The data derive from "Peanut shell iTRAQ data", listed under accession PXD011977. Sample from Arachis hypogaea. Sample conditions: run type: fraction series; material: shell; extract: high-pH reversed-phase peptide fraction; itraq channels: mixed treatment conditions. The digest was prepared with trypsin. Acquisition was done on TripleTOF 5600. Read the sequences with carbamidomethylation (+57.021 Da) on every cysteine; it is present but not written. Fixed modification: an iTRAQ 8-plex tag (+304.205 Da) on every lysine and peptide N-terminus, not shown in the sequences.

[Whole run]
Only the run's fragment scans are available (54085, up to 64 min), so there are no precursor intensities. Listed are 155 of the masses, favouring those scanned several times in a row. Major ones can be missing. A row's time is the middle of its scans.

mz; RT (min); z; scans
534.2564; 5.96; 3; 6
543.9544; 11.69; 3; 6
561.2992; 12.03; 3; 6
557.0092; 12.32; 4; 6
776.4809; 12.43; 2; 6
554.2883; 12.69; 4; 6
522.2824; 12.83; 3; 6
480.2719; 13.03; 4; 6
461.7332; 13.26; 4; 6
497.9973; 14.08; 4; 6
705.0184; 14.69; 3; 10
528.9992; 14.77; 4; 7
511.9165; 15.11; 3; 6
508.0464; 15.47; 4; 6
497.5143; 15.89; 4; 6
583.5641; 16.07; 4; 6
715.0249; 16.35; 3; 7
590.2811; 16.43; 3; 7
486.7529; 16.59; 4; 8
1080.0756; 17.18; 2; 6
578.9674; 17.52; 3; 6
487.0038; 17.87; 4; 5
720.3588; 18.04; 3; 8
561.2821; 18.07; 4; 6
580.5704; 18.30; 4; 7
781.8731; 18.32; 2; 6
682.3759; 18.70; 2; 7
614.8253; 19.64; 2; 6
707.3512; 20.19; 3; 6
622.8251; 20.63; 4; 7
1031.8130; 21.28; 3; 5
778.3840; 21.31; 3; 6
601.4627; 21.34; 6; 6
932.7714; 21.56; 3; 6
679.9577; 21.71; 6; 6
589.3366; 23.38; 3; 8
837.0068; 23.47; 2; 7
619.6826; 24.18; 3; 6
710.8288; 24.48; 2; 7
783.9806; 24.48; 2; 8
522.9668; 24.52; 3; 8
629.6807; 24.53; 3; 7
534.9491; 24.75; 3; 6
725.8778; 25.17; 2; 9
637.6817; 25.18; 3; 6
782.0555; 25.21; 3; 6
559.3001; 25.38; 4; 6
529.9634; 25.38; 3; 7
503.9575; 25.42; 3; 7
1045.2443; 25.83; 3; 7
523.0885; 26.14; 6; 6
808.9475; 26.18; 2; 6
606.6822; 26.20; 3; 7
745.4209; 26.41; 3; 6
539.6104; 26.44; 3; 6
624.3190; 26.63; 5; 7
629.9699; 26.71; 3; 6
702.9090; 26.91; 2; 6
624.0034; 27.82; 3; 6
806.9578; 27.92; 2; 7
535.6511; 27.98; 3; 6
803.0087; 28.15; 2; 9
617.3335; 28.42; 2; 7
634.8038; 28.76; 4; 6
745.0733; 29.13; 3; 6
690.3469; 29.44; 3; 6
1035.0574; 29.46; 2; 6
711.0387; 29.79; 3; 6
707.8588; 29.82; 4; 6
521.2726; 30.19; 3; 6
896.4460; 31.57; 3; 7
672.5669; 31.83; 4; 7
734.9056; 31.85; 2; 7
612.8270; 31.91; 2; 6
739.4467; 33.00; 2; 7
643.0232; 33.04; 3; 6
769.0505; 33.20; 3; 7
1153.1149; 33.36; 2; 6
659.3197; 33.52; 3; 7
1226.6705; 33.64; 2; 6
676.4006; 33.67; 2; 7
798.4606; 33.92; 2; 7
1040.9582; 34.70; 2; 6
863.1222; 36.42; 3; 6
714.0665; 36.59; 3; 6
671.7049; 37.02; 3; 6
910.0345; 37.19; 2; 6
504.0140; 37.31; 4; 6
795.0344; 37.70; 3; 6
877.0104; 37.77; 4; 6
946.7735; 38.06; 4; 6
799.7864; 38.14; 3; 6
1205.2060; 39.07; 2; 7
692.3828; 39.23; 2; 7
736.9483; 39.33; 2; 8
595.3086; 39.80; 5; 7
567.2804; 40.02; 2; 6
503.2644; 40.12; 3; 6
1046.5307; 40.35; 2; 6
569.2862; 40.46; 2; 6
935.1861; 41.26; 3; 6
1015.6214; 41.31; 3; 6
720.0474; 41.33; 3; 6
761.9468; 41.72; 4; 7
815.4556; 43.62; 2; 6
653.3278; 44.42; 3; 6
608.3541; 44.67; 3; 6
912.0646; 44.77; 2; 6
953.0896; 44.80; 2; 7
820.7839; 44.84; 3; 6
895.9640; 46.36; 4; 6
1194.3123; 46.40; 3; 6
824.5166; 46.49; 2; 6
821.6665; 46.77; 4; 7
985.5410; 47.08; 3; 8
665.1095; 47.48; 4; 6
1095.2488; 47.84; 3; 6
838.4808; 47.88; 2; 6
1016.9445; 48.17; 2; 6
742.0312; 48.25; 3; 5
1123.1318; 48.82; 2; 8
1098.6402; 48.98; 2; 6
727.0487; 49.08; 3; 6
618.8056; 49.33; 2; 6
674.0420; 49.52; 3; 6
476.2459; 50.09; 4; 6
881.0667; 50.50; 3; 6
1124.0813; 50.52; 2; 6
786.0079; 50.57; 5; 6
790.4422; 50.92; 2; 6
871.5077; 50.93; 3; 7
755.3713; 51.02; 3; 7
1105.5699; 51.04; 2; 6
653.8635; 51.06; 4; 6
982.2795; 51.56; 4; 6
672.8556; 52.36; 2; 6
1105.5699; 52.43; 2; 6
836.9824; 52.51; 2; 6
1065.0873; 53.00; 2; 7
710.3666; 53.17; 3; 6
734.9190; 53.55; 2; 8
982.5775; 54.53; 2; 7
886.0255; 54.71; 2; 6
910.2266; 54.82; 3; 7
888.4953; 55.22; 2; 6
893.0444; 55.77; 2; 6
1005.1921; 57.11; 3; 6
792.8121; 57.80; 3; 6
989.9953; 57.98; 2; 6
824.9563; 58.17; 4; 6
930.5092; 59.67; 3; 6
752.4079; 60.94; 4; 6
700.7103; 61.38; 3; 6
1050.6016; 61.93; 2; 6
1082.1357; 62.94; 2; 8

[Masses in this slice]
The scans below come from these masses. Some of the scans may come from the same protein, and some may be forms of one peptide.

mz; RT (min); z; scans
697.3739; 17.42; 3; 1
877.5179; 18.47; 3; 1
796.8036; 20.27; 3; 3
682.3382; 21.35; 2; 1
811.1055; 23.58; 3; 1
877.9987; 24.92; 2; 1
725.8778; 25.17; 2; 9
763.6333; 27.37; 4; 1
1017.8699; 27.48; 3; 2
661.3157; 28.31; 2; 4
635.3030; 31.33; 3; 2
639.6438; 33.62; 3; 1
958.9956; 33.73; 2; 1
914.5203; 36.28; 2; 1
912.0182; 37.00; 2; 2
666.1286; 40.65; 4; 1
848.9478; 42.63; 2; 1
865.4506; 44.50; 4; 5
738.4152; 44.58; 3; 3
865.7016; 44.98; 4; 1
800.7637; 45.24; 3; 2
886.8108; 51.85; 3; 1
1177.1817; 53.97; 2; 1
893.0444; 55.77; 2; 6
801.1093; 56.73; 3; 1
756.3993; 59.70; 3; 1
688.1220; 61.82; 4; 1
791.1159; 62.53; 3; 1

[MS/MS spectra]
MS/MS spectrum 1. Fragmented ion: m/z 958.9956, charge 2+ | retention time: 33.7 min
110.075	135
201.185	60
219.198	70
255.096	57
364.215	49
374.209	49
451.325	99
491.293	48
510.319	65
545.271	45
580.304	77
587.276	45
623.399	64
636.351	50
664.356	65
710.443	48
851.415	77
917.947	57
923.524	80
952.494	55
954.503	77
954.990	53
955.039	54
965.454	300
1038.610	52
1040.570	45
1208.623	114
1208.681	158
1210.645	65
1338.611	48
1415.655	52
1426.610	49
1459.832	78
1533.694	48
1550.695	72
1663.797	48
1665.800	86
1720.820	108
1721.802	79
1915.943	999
Shortlist: {"WSACSNVLDYELR": "low"}
Source protein: Carboxypeptidase (Ahy_A04g017267, A0A445DAJ7), if the peptide is right
Marked peaks: y4 = 580.304, b1 = 491.293

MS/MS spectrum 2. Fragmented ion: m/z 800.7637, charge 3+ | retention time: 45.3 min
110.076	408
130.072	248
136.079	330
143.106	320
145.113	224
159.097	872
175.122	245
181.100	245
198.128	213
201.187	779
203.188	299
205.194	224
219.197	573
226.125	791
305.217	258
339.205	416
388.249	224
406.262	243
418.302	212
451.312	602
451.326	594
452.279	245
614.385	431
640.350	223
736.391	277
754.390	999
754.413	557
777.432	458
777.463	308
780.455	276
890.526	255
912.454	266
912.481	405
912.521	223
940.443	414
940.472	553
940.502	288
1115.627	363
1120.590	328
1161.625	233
Shortlist: {"TFSNWPTFPQLYYK": "high"}
Source protein: Thioredoxin domain-containing protein (Ahy_B03g063225, A0A444ZWJ4)
Marked peaks: y1 = 451.312, y2 = 614.385, y3 = 777.432, y4 = 890.526, y6 = 1115.627, b1 = 406.262, b3 = 640.350, b4 = 754.413, b5 = 940.472, b4-H2O = 736.391, b7-H2O = 1120.590, a5 = 912.481

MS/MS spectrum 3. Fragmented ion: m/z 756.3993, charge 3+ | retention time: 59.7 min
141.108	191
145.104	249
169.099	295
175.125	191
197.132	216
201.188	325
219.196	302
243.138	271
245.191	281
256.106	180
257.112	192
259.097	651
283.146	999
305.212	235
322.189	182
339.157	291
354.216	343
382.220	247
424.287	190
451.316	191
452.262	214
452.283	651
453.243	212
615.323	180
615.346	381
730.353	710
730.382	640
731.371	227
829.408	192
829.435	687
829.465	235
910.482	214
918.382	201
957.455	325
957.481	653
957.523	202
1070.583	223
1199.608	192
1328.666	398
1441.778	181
Shortlist: {"FYN(+0.98)VQIEELPANVAELL": "high"}
Source protein: RNA helicase (Ahy_A07g036260, A0A445CFQ1)
Marked peaks: y2 = 245.191, b1 = 452.283, b2 = 615.346, b3 = 730.382, b4 = 829.435, b5 = 957.481, b6 = 1070.583, b7 = 1199.608, b8 = 1328.666, b9 = 1441.778, a1 = 424.287, int. PANVA = 453.243, tag ion = 305.212

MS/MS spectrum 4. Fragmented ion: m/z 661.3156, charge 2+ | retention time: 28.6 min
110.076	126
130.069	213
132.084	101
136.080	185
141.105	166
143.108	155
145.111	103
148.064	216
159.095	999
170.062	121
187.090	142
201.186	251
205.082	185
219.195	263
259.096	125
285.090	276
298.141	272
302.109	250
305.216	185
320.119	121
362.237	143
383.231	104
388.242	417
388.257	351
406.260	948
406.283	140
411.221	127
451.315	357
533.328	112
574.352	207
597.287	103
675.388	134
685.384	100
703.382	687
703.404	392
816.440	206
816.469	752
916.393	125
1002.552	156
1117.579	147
Shortlist: {"TPAELWDGE": "high"}
Source protein: NADP-dependent oxidoreductase domain-containing protein (Ahy_B02g060791, A0A445AJC3)
Marked peaks: y2 = 205.082, y8 = 916.393, b1 = 406.260, b3 = 574.352, b4 = 703.382, b5 = 816.469, b6 = 1002.552, b7 = 1117.579, b4-H2O = 685.384, int. PAE = 298.141, int. PAEL = 411.221

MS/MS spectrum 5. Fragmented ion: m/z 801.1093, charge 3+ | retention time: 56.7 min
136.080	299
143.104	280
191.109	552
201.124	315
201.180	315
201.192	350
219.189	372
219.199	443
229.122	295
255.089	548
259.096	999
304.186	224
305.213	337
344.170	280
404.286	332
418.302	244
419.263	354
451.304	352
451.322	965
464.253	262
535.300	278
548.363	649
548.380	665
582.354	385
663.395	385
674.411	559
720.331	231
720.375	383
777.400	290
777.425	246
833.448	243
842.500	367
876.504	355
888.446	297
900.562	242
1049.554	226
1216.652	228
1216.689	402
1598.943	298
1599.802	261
Shortlist: {"LQQLIDSNPVM(+15.99)LFMK": "fairly high"}
Source protein: Thioredoxin domain-containing protein (Ahy_B03g063225, A0A444ZWJ4)
Marked peaks: y1 = 451.322, y2 = 582.354, y4 = 842.500, b1 = 418.302, b3 = 674.411, b8 = 1216.689, tag ion = 305.213

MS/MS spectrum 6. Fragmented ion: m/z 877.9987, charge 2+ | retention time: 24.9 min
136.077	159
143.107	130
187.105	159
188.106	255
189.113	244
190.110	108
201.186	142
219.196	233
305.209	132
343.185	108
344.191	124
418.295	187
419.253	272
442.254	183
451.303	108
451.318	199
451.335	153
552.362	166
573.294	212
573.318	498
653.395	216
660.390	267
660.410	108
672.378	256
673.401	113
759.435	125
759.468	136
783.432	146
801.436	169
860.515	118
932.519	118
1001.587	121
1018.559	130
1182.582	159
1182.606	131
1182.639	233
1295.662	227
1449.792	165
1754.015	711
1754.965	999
Shortlist: {"ILEEVDTAEK": "low"}
Source protein: Uncharacterized protein (Ahy_B08g093555, A0A444Y6I6), if the peptide is right
Marked peaks: y1 = 451.318, b1 = 418.295, b3 = 660.410

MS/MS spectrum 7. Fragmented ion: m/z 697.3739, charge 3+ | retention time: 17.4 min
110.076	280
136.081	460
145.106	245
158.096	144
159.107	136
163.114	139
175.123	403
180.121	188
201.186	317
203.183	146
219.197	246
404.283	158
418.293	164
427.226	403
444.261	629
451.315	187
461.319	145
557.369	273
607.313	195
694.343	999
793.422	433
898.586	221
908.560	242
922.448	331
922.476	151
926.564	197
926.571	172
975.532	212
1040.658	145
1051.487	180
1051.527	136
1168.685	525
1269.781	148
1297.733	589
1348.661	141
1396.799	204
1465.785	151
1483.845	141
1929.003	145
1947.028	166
Shortlist: {"LRPAPSLEEVSYPTAR": "high"}
Source protein: CTLH domain-containing protein (Ahy_B06g080976, A0A444YJL3)
Marked peaks: y4 = 444.261, y5 = 607.313, y6 = 694.343, y7 = 793.422, y8 = 922.476, y9 = 1051.487, y12 = 1348.661, b1 = 418.293, b6 = 926.571, b8 = 1168.685, b9 = 1297.733, b10 = 1396.799, b11 = 1483.845, y1-NH3 = 158.096, y4-NH3 = 427.226, b2-NH3 = 557.369, b6-H2O = 908.560

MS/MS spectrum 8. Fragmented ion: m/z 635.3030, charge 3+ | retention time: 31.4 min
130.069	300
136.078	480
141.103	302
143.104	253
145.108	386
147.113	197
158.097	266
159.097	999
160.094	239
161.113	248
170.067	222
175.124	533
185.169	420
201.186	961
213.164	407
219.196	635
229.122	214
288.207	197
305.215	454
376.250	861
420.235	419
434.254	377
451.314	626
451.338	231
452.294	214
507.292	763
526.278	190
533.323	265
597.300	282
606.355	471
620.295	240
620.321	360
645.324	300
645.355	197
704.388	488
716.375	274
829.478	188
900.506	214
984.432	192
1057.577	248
Shortlist: {"AMVWQNSWAYSTR": "fairly high"}
Source protein: proline--tRNA ligase (Ahy_B06g080798, A0A444YJ19)
Marked peaks: y5 = 597.300, b1 = 376.250, b2 = 507.292, b3 = 606.355, imm. Y = 136.078, tag ion = 305.215

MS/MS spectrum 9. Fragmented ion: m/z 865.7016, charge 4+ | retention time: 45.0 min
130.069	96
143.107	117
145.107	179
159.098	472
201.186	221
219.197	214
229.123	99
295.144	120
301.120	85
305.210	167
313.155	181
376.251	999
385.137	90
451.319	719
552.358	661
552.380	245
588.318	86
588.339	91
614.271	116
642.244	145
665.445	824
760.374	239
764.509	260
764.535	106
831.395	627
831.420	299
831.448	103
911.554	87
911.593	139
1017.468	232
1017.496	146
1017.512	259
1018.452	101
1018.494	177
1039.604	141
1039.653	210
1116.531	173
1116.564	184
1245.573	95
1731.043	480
Shortlist: {"APN(+0.98)GDAWVEANGQQYSPSQIGAFVLTK at M+2": "fairly high"}
Source protein: Heat shock 70 kDa protein, mitochondrial (Ahy_A10g050887, A0A445BAR6)
Marked peaks: y1 = 451.319, y2 = 552.358, y3 = 665.445, y4 = 764.509, y5 = 911.593, y7 = 1039.653, b1 = 376.251, b3 = 588.339, b5 = 760.374, b6 = 831.420, b7 = 1017.496, b8 = 1116.564, int. PN(+0.98)GD = 385.137, b7 13C = 1018.494

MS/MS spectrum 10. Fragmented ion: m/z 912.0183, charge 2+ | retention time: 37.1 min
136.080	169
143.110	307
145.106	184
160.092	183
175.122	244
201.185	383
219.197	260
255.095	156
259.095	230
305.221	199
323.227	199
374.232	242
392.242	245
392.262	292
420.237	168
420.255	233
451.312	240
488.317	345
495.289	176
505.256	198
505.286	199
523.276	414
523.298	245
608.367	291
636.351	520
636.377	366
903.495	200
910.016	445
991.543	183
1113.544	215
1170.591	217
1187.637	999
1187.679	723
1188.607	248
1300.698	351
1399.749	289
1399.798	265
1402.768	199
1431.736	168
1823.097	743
Shortlist: {"SMLPVSGINIAFNR": "fairly high"}
Source protein: UDP-arabinopyranose mutase (Ahy_A04g018072, A0A445DCU5)
Marked peaks: y1 = 175.122, y9 = 991.543, y11 = 1187.637, b1 = 392.242, b2 = 523.276, b3 = 636.377, a2 = 495.289, a3 = 608.367, parent-NH3++ = 903.495

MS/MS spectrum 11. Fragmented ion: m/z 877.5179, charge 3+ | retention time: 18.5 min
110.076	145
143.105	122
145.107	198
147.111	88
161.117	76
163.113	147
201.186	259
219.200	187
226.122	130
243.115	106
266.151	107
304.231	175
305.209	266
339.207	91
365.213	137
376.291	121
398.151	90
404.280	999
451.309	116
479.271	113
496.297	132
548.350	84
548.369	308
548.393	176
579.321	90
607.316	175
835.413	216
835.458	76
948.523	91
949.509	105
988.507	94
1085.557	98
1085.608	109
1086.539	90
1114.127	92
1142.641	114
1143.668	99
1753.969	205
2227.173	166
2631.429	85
Shortlist: {"VPPAVNQVELHPQLQQPK": "low"}
Source protein: a variant or close relative of NADP-dependent oxidoreductase domain-containing protein (Ahy_B02g060791, A0A445AJC3), if the peptide is right
Marked peaks: y2 = 548.369, y17++ = 1114.127, b1 = 404.280, a1 = 376.291, int. PPA = 266.151, int. PPAVNQ = 607.316

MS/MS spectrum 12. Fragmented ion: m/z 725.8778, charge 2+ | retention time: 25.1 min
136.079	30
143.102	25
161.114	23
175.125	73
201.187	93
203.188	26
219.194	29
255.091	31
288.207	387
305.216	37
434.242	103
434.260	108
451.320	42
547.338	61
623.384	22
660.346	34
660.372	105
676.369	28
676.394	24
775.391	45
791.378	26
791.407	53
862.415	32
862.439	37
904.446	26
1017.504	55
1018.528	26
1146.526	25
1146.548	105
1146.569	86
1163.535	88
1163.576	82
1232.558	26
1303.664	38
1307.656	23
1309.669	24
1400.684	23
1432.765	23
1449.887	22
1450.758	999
Shortlist: {"EIEDAVSDLR": "high"}
Source protein: a variant or close relative of Heat shock 70 kDa protein, mitochondrial (Ahy_A10g050887, A0A445BAR6)
Marked peaks: y2 = 288.207, y6 = 660.372, y7 = 775.391, y8 = 904.446, y9 = 1017.504, b1 = 434.260, b2 = 547.338, b3 = 676.394, b4 = 791.407, b5 = 862.439, b8 = 1163.576

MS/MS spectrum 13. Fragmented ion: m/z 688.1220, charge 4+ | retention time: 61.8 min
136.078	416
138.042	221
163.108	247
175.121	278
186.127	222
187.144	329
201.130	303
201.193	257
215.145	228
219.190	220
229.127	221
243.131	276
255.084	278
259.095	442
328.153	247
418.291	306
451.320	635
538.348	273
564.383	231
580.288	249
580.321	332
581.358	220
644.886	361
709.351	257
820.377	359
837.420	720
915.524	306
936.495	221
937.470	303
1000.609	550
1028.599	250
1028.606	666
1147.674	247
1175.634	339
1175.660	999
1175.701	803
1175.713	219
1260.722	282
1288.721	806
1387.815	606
Shortlist: {"LRDEPIFLVLAQNVQEYLER": "high"}
Source protein: Eukaryotic translation initiation factor 3 subunit C (Ahy_B05g078642, A0A444Z7Q6)
Marked peaks: y1 = 175.121, y5 = 709.351, y6 = 837.420, y7 = 936.495, b1 = 418.291, b5 = 915.524, b6 = 1028.606, b7 = 1175.660, b8++ = 644.886, b9 = 1387.815, y6-NH3 = 820.377, a6 = 1000.609, a7 = 1147.674, imm. Y = 136.078

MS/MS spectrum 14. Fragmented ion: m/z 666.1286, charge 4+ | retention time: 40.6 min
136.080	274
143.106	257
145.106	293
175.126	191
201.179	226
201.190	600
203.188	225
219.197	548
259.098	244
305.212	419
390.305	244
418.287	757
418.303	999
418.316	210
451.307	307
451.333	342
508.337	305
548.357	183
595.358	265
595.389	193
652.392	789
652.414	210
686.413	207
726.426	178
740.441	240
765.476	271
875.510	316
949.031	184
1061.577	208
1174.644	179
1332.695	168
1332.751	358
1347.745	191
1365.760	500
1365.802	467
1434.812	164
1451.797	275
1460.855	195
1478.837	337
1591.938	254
Shortlist: {"IPPDNRVPATIITGFLGSGK": "fairly high"}
Source protein: COBW domain-containing protein (DS421_19g669360, A0A6B9VBU7)
Marked peaks: y1 = 451.307, y2 = 508.337, y3 = 595.358, y4 = 652.392, y5 = 765.476, b1 = 418.303, b10 = 1365.760, b11 = 1478.837, b12 = 1591.938, b14++ = 875.510, b15++ = 949.031, y12-NH3++ = 726.426, b10-H2O = 1347.745, b11-H2O = 1460.855, a1 = 390.305, tag ion = 305.212

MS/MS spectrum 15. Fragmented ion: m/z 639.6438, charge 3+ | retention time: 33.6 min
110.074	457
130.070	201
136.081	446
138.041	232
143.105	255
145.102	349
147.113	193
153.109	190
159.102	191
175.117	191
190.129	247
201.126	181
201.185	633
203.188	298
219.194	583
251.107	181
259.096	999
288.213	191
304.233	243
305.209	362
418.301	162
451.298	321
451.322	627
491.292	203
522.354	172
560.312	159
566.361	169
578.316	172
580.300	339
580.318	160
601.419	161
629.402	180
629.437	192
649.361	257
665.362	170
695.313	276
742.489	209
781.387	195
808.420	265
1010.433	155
Shortlist: {"WSACSNVLDYELR": "fairly high"}
Source protein: Carboxypeptidase (Ahy_A04g017267, A0A445DAJ7)
Marked peaks: y1 = 175.117, y4 = 580.300, y6 = 808.420, b1 = 491.292, b2 = 578.316, b3 = 649.361, b2-H2O = 560.312, tag ion = 305.209

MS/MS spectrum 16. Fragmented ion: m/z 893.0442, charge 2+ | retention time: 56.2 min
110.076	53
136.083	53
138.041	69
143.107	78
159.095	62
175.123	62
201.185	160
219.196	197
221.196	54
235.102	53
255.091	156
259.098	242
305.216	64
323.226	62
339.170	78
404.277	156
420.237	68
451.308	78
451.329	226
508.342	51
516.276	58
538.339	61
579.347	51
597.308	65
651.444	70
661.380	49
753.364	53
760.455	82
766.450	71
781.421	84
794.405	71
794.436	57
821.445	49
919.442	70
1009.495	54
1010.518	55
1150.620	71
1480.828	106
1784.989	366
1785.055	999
Shortlist: {"VQEVVSAIFGK": "fairly high"}
Source protein: Heat shock 70 kDa protein, mitochondrial (Ahy_A10g050887, A0A445BAR6)
Marked peaks: y2 = 508.342, b1 = 404.277, b3 = 661.380, b4 = 760.455

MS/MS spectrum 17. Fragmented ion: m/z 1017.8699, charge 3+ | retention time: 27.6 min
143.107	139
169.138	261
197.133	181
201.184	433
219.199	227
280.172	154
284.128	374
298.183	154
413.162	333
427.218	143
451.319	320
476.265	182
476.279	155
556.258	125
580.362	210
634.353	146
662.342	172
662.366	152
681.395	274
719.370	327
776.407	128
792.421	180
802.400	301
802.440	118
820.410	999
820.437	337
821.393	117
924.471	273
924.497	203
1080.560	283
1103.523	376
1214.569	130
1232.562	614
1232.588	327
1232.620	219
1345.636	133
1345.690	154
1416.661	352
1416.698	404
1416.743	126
Shortlist: {"GNWGTPADEIAPVTEEGVNETEK": "high"}
Source protein: Hyaluronan/mRNA-binding protein domain-containing protein (Ahy_A09g045974, A0A445BNJ1)
Marked peaks: y1 = 451.319, y2 = 580.362, y3 = 681.395, y5 = 924.497, y22++ = 1345.636, b2 = 476.279, b3 = 662.366, b4 = 719.370, b5 = 820.437, b8 = 1103.523, b9 = 1232.588, b10 = 1345.690, b11 = 1416.698, b5-H2O = 802.400, b9-H2O = 1214.569, a3 = 634.353, int. PVTE = 427.218

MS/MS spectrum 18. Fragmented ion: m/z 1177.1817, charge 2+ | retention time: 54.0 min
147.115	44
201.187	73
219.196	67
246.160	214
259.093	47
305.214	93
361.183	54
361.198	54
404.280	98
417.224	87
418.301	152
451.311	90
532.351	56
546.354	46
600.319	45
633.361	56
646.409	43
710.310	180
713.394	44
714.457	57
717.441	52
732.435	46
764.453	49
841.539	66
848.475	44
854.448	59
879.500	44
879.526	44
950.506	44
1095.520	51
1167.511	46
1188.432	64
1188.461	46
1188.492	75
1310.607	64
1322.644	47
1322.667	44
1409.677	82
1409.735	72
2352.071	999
Shortlist: {"VIEAGANALVAGSAVFGAK": "low"}
Source protein: ribulose-phosphate 3-epimerase (Ahy_A01g000120, A0A445EJH9), if the peptide is right
Marked peaks: y1 = 451.311, b1 = 404.280, b3 = 646.409, b4 = 717.441, y6-NH3 = 879.526, tag ion = 305.214

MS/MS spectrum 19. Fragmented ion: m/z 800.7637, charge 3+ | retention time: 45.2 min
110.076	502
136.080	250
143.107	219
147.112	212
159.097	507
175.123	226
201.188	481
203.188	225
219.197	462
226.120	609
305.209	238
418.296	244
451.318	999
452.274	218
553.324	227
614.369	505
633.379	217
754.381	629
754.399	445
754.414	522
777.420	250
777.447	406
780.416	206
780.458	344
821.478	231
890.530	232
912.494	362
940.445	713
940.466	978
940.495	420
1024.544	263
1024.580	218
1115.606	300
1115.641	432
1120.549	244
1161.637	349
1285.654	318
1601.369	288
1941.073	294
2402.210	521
Same precursor as scan 2 and at about the same time. The peaks in common include scan 2's b4, y1, y3, y4 and y6.
Shortlist: {"TFSNWPTFPQLYYK": "high"}
Source protein: Thioredoxin domain-containing protein (Ahy_B03g063225, A0A444ZWJ4)
Marked peaks: y1 = 451.318, y3 = 777.447, y4 = 890.530, y6 = 1115.641, b2 = 553.324, b4 = 754.399, b5 = 940.495, b8 = 1285.654, a5 = 912.494

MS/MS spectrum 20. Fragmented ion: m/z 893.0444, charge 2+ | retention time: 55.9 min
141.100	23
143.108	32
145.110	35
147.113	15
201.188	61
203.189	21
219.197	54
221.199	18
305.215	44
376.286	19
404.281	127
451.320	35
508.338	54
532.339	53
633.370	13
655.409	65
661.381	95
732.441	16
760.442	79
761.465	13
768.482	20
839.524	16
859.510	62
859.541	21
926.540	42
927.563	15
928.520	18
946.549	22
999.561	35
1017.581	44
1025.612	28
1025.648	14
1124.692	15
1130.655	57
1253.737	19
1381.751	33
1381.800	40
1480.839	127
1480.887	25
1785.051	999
Same precursor as scan 16 and at about the same time. Shared peaks include scan 16's b1, b3, b4 and y2.
Shortlist: {"VQEVVSAIFGK": "high"}
Source protein: Heat shock 70 kDa protein, mitochondrial (Ahy_A10g050887, A0A445BAR6)
Marked peaks: y1 = 451.320, y2 = 508.338, y3 = 655.409, y4 = 768.482, y5 = 839.524, y7 = 1025.612, y8 = 1124.692, y9 = 1253.737, y10 = 1381.800, b1 = 404.281, b2 = 532.339, b3 = 661.381, b4 = 760.442, b5 = 859.510, b6 = 946.549, b7 = 1017.581, b8 = 1130.655, b7-H2O = 999.561, a1 = 376.286

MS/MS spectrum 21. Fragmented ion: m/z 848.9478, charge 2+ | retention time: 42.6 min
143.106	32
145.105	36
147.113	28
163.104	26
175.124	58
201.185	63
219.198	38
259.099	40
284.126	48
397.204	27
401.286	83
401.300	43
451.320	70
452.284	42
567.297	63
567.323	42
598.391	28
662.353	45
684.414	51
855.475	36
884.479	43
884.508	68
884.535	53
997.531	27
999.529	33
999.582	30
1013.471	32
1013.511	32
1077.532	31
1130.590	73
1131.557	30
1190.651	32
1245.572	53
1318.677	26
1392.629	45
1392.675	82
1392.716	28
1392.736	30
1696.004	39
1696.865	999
Shortlist: {"FDMDSLPADLIR": "fairly high"}
Source protein: Lipoxygenase (Ahy_A09g045390, A0A445BMA0)
Marked peaks: y3 = 401.286, y6 = 684.414, y8 = 884.508, y9 = 999.529, y10 = 1130.590, b1 = 452.284, b6 = 1013.511

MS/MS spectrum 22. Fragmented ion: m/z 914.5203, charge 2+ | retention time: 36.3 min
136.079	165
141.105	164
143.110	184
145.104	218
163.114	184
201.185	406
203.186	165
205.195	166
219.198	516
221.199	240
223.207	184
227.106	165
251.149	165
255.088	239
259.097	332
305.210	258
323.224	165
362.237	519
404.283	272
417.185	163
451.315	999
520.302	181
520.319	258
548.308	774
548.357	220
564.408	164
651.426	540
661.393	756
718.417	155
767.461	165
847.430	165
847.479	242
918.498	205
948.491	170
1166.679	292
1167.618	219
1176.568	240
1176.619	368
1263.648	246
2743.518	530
Shortlist: {"GWIGETIDSIK at M+1": "high"}
Source protein: Signal peptidase complex catalytic subunit SEC11 (Ahy_A02g009950, A0A445EIL0)
Marked peaks: y1 = 451.315, y2 = 564.408, y3 = 651.426, y8 = 1166.679, b1 = 362.237, b2 = 548.308, b3 = 661.393, b4 = 718.417, b6 = 948.491, b8 = 1176.619, b9 = 1263.648, a2 = 520.319, tag ion = 305.210

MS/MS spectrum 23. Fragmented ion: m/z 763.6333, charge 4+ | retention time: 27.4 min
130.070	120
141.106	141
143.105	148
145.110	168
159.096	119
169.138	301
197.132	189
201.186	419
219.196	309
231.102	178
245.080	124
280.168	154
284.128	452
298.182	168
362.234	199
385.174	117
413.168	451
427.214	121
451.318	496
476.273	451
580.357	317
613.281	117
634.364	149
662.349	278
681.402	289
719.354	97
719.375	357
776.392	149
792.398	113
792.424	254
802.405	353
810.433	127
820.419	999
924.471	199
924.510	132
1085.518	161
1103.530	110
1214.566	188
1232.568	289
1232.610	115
The same neutral mass as scan 17, at another charge and at about the same time. Recurring here: scan 17's b2, b4, b5, b8, b9, y1, y2 and y3.
Shortlist: {"GNWGTPADEIAPVTEEGVNETEK": "high"}
Source protein: Hyaluronan/mRNA-binding protein domain-containing protein (Ahy_A09g045974, A0A445BNJ1)
Marked peaks: y1 = 451.318, y2 = 580.357, y3 = 681.402, y4 = 810.433, y5 = 924.471, b1 = 362.234, b2 = 476.273, b3 = 662.349, b4 = 719.375, b5 = 820.419, b8 = 1103.530, b9 = 1232.568, y4-H2O = 792.424, b5-H2O = 802.405, b8-H2O = 1085.518, b9-H2O = 1214.566, a3 = 634.364, int. PVTE = 427.214, int. PVTEEG = 613.281

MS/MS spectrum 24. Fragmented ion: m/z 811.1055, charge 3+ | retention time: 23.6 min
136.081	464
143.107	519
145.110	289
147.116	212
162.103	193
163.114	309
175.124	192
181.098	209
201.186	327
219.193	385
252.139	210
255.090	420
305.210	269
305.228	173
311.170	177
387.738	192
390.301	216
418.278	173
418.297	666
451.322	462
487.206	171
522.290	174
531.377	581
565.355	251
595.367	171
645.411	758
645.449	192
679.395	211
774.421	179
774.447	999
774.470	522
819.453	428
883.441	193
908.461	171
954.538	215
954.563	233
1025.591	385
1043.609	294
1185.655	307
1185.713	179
Shortlist: {"IINEPTAAALSYGM(+15.99)NNK": "high"}
Source protein: Heat shock 70 kDa protein, mitochondrial (Ahy_A10g050887, A0A445BAR6)
Marked peaks: y1 = 451.322, y2 = 565.355, y3 = 679.395, y5 = 883.441, b1 = 418.297, b2 = 531.377, b3 = 645.411, b4 = 774.470, b7 = 1043.609, b9 = 1185.655, y5-CH4SO = 819.453, b6-H2O = 954.563, b7-H2O = 1025.591, a1 = 390.301, tag ion = 305.210

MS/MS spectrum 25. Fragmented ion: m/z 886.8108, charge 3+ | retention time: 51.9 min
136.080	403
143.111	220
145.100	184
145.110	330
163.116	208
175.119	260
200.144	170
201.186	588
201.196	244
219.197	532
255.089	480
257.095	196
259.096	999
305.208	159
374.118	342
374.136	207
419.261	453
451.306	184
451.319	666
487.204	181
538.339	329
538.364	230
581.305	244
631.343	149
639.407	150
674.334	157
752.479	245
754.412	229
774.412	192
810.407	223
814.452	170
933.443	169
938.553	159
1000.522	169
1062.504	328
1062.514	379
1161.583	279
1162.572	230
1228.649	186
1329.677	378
Shortlist: {"RPEMDEVVSMLEAIDTSK": "fairly high"}
Source protein: non-specific serine/threonine protein kinase (Ahy_B01g054893, A0A445AUG4)
Marked peaks: y1 = 451.319, y3 = 639.407, y4 = 754.412, y6 = 938.553, b6 = 1062.514, b7 = 1161.583, b7++ = 581.305, b9-H2O = 1329.677

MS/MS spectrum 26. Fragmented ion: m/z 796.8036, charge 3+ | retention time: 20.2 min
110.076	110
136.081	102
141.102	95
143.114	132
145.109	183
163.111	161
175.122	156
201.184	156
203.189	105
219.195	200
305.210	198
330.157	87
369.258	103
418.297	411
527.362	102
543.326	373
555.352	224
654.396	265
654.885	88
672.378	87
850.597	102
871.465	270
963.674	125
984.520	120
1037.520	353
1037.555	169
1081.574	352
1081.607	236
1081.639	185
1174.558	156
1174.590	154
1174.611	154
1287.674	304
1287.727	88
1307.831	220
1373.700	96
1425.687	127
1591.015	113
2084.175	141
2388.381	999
Shortlist: {"KLIGATDPLQAEPGTIR": "fairly high"}
Source protein: Nucleoside diphosphate kinase (A0A0A6ZDS5)
Marked peaks: y5 = 543.326, y6 = 672.378, y8 = 871.465, y10 = 1081.607, b1++ = 369.258, b2 = 850.597, b3 = 963.674, b7 = 1307.831, b15-NH3 = 2084.175

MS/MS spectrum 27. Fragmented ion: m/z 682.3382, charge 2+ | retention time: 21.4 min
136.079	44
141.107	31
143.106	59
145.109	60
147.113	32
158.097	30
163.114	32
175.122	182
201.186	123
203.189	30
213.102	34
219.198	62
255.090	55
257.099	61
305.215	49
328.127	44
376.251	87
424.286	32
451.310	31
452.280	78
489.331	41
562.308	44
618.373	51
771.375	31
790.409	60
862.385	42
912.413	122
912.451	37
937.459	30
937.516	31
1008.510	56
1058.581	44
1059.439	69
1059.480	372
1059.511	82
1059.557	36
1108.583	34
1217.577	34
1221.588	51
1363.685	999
Shortlist: no confident match

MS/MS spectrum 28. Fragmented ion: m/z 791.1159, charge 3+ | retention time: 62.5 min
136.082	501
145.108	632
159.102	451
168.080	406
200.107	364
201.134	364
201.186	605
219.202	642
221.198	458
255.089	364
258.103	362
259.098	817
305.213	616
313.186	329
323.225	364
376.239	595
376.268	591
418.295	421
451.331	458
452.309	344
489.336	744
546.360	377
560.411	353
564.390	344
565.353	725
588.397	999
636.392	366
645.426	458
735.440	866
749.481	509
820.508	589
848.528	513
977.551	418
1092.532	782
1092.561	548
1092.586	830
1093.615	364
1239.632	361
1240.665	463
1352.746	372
Shortlist: {"ALVM(+15.99)LEDFLAQALANK": "high"}
Source protein: Eukaryotic translation initiation factor 3 subunit C (Ahy_B05g078642, A0A444Z7Q6)
Marked peaks: y2 = 565.353, y3 = 636.392, y4 = 749.481, y5 = 820.508, b2 = 489.336, b3 = 588.397, b4 = 735.440, b5 = 848.528, b6 = 977.551, b7 = 1092.586, b9 = 1352.746, a3 = 560.411, int. LAQ = 313.186, tag ion = 305.213

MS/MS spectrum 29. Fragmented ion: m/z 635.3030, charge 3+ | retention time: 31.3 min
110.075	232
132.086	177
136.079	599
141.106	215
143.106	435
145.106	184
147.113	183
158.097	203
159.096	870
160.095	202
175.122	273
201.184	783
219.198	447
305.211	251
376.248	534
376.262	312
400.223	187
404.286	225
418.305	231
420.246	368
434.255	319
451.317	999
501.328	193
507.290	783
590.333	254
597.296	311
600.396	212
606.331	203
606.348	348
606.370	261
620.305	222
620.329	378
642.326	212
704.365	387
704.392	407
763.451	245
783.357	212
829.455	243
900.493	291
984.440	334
Same precursor as scan 8 and at about the same time. Recurring here: scan 8's b1, b2, b3 and y5.
Shortlist: {"AMVWQNSWAYSTR": "high"}
Source protein: proline--tRNA ligase (Ahy_B06g080798, A0A444YJ19)
Marked peaks: y1 = 175.122, y5 = 597.296, y8 = 984.440, b1 = 376.248, b2 = 507.290, b3 = 606.348, tag ion = 305.211

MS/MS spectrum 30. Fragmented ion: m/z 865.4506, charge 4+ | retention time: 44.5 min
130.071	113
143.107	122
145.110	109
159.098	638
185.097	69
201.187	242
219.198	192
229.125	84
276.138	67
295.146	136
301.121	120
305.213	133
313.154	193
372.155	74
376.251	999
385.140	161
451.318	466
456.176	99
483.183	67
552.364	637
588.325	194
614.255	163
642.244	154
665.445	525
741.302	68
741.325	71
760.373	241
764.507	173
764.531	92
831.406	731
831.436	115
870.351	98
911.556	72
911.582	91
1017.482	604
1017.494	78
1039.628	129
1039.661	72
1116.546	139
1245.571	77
Shortlist: {"APN(+0.98)GDAWVEANGQQYSPSQIGAFVLTK at M+1": "fairly high"}
Source protein: Heat shock 70 kDa protein, mitochondrial (Ahy_A10g050887, A0A445BAR6)
Marked peaks: y1 = 451.318, y2 = 552.364, y3 = 665.445, y4 = 764.507, y5 = 911.582, y7 = 1039.661, b1 = 376.251, b3 = 588.325, b5 = 760.373, b6 = 831.406, b7 = 1017.494, b8 = 1116.546, int. PN(+0.98)GDAW = 642.244, tag ion = 305.213

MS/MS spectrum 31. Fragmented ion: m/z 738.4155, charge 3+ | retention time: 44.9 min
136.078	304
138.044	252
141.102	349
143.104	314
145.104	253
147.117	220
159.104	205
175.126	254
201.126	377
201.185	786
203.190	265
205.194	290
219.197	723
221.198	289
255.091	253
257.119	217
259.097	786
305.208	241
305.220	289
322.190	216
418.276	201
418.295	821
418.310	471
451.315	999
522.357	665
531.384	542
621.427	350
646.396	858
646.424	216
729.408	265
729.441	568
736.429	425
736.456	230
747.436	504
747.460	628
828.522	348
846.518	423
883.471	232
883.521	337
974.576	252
Shortlist: {"LLDTVQQN(+0.98)LFDVAK": "low", "LLDTVQQNLFDVAK at M+1": "very low", "LLDTVQQ(+0.98)NLFDVAK": "very low"}
Source protein: proline--tRNA ligase (Ahy_B06g080798, A0A444YJ19)
Marked peaks, taking the likeliest candidate: y1 = 451.315, y2 = 522.357, y3 = 621.427, y4 = 736.456, y5 = 883.521, b1 = 418.295, b2 = 531.384, b3 = 646.396, b4 = 747.460, b5 = 846.518, b6 = 974.576, b4-H2O = 729.441, b5-H2O = 828.522

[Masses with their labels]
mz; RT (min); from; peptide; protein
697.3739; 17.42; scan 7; LRPAPSLEEVSYPTAR; CTLH domain-containing protein (A0A444YJL3)
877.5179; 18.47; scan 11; VPPAVNQVELHPQLQQPK (uncertain); a variant or close relative of NADP-dependent oxidoreductase domain-containing protein (A0A445AJC3), if the peptide is right
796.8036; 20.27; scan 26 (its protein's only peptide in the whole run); KLIGATDPLQAEPGTIR; Nucleoside diphosphate kinase (A0A0A6ZDS5) (rests on one peptide)
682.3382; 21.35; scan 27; not assigned; -
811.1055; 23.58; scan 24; IINEPTAAALSYGM(+15.99)NNK; Heat shock 70 kDa protein, mitochondrial (A0A445BAR6)
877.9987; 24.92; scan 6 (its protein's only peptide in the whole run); ILEEVDTAEK (uncertain); Uncharacterized protein (A0A444Y6I6), if the peptide is right (rests on one peptide)
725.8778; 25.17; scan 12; EIEDAVSDLR; a variant or close relative of Heat shock 70 kDa protein, mitochondrial (A0A445BAR6)
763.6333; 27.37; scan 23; GNWGTPADEIAPVTEEGVNETEK; Hyaluronan/mRNA-binding protein domain-containing protein (A0A445BNJ1)
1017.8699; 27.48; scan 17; GNWGTPADEIAPVTEEGVNETEK; Hyaluronan/mRNA-binding protein domain-containing protein (A0A445BNJ1)
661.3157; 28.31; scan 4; TPAELWDGE; NADP-dependent oxidoreductase domain-containing protein (A0A445AJC3)
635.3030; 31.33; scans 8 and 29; AMVWQNSWAYSTR; proline--tRNA ligase (A0A444YJ19)
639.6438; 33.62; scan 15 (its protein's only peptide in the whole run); WSACSNVLDYELR; Carboxypeptidase (A0A445DAJ7) (rests on one peptide)
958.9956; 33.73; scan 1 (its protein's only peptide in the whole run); WSACSNVLDYELR (uncertain); Carboxypeptidase (A0A445DAJ7), if the peptide is right (rests on one peptide)
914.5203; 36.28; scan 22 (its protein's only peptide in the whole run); GWIGETIDSIK at M+1; Signal peptidase complex catalytic subunit SEC11 (A0A445EIL0) (rests on one peptide)
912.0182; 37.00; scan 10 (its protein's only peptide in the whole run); SMLPVSGINIAFNR; UDP-arabinopyranose mutase (A0A445DCU5) (rests on one peptide)
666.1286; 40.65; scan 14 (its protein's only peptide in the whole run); IPPDNRVPATIITGFLGSGK; COBW domain-containing protein (A0A6B9VBU7) (rests on one peptide)
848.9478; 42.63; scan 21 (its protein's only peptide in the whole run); FDMDSLPADLIR; Lipoxygenase (A0A445BMA0) (rests on one peptide)
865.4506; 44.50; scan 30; APN(+0.98)GDAWVEANGQQYSPSQIGAFVLTK at M+1; Heat shock 70 kDa protein, mitochondrial (A0A445BAR6)
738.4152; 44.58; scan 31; LLDTVQQN(+0.98)LFDVAK (modification uncertain); proline--tRNA ligase (A0A444YJ19)
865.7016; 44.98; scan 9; APN(+0.98)GDAWVEANGQQYSPSQIGAFVLTK at M+2; Heat shock 70 kDa protein, mitochondrial (A0A445BAR6)
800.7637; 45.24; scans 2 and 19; TFSNWPTFPQLYYK; Thioredoxin domain-containing protein (A0A444ZWJ4)
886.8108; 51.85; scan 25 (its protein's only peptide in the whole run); RPEMDEVVSMLEAIDTSK; non-specific serine/threonine protein kinase (A0A445AUG4) (rests on one peptide)
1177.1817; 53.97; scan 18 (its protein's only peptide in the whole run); VIEAGANALVAGSAVFGAK (uncertain); ribulose-phosphate 3-epimerase (A0A445EJH9), if the peptide is right (rests on one peptide)
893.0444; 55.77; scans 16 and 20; VQEVVSAIFGK; Heat shock 70 kDa protein, mitochondrial (A0A445BAR6)
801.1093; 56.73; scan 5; LQQLIDSNPVM(+15.99)LFMK; Thioredoxin domain-containing protein (A0A444ZWJ4)
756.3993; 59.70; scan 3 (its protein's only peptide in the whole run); FYN(+0.98)VQIEELPANVAELL; RNA helicase (A0A445CFQ1) (rests on one peptide)
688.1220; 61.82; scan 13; LRDEPIFLVLAQNVQEYLER; Eukaryotic translation initiation factor 3 subunit C (A0A444Z7Q6)
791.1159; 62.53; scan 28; ALVM(+15.99)LEDFLAQALANK; Eukaryotic translation initiation factor 3 subunit C (A0A444Z7Q6)

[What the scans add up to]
- Scans 2, 5 and 19: 2 peptides of Thioredoxin domain-containing protein (Ahy_B03g063225, A0A444ZWJ4). These scans cover residues 161-175 and 453-466 of its 491 residues.
- Scans 8, 29 and 31: 2 peptides of proline--tRNA ligase (Ahy_B06g080798, A0A444YJ19). These scans cover residues 277-289 and 431-444 of its 530 residues.
- Scans 9, 12, 16, 20, 24 and 30: 4 peptides of Heat shock 70 kDa protein, mitochondrial (Ahy_A10g050887, A0A445BAR6) or of its close relatives.
- Scans 13 and 28: 2 peptides of Eukaryotic translation initiation factor 3 subunit C (Ahy_B05g078642, A0A444Z7Q6). These scans cover residues 117-132 and 395-414 of its 931 residues.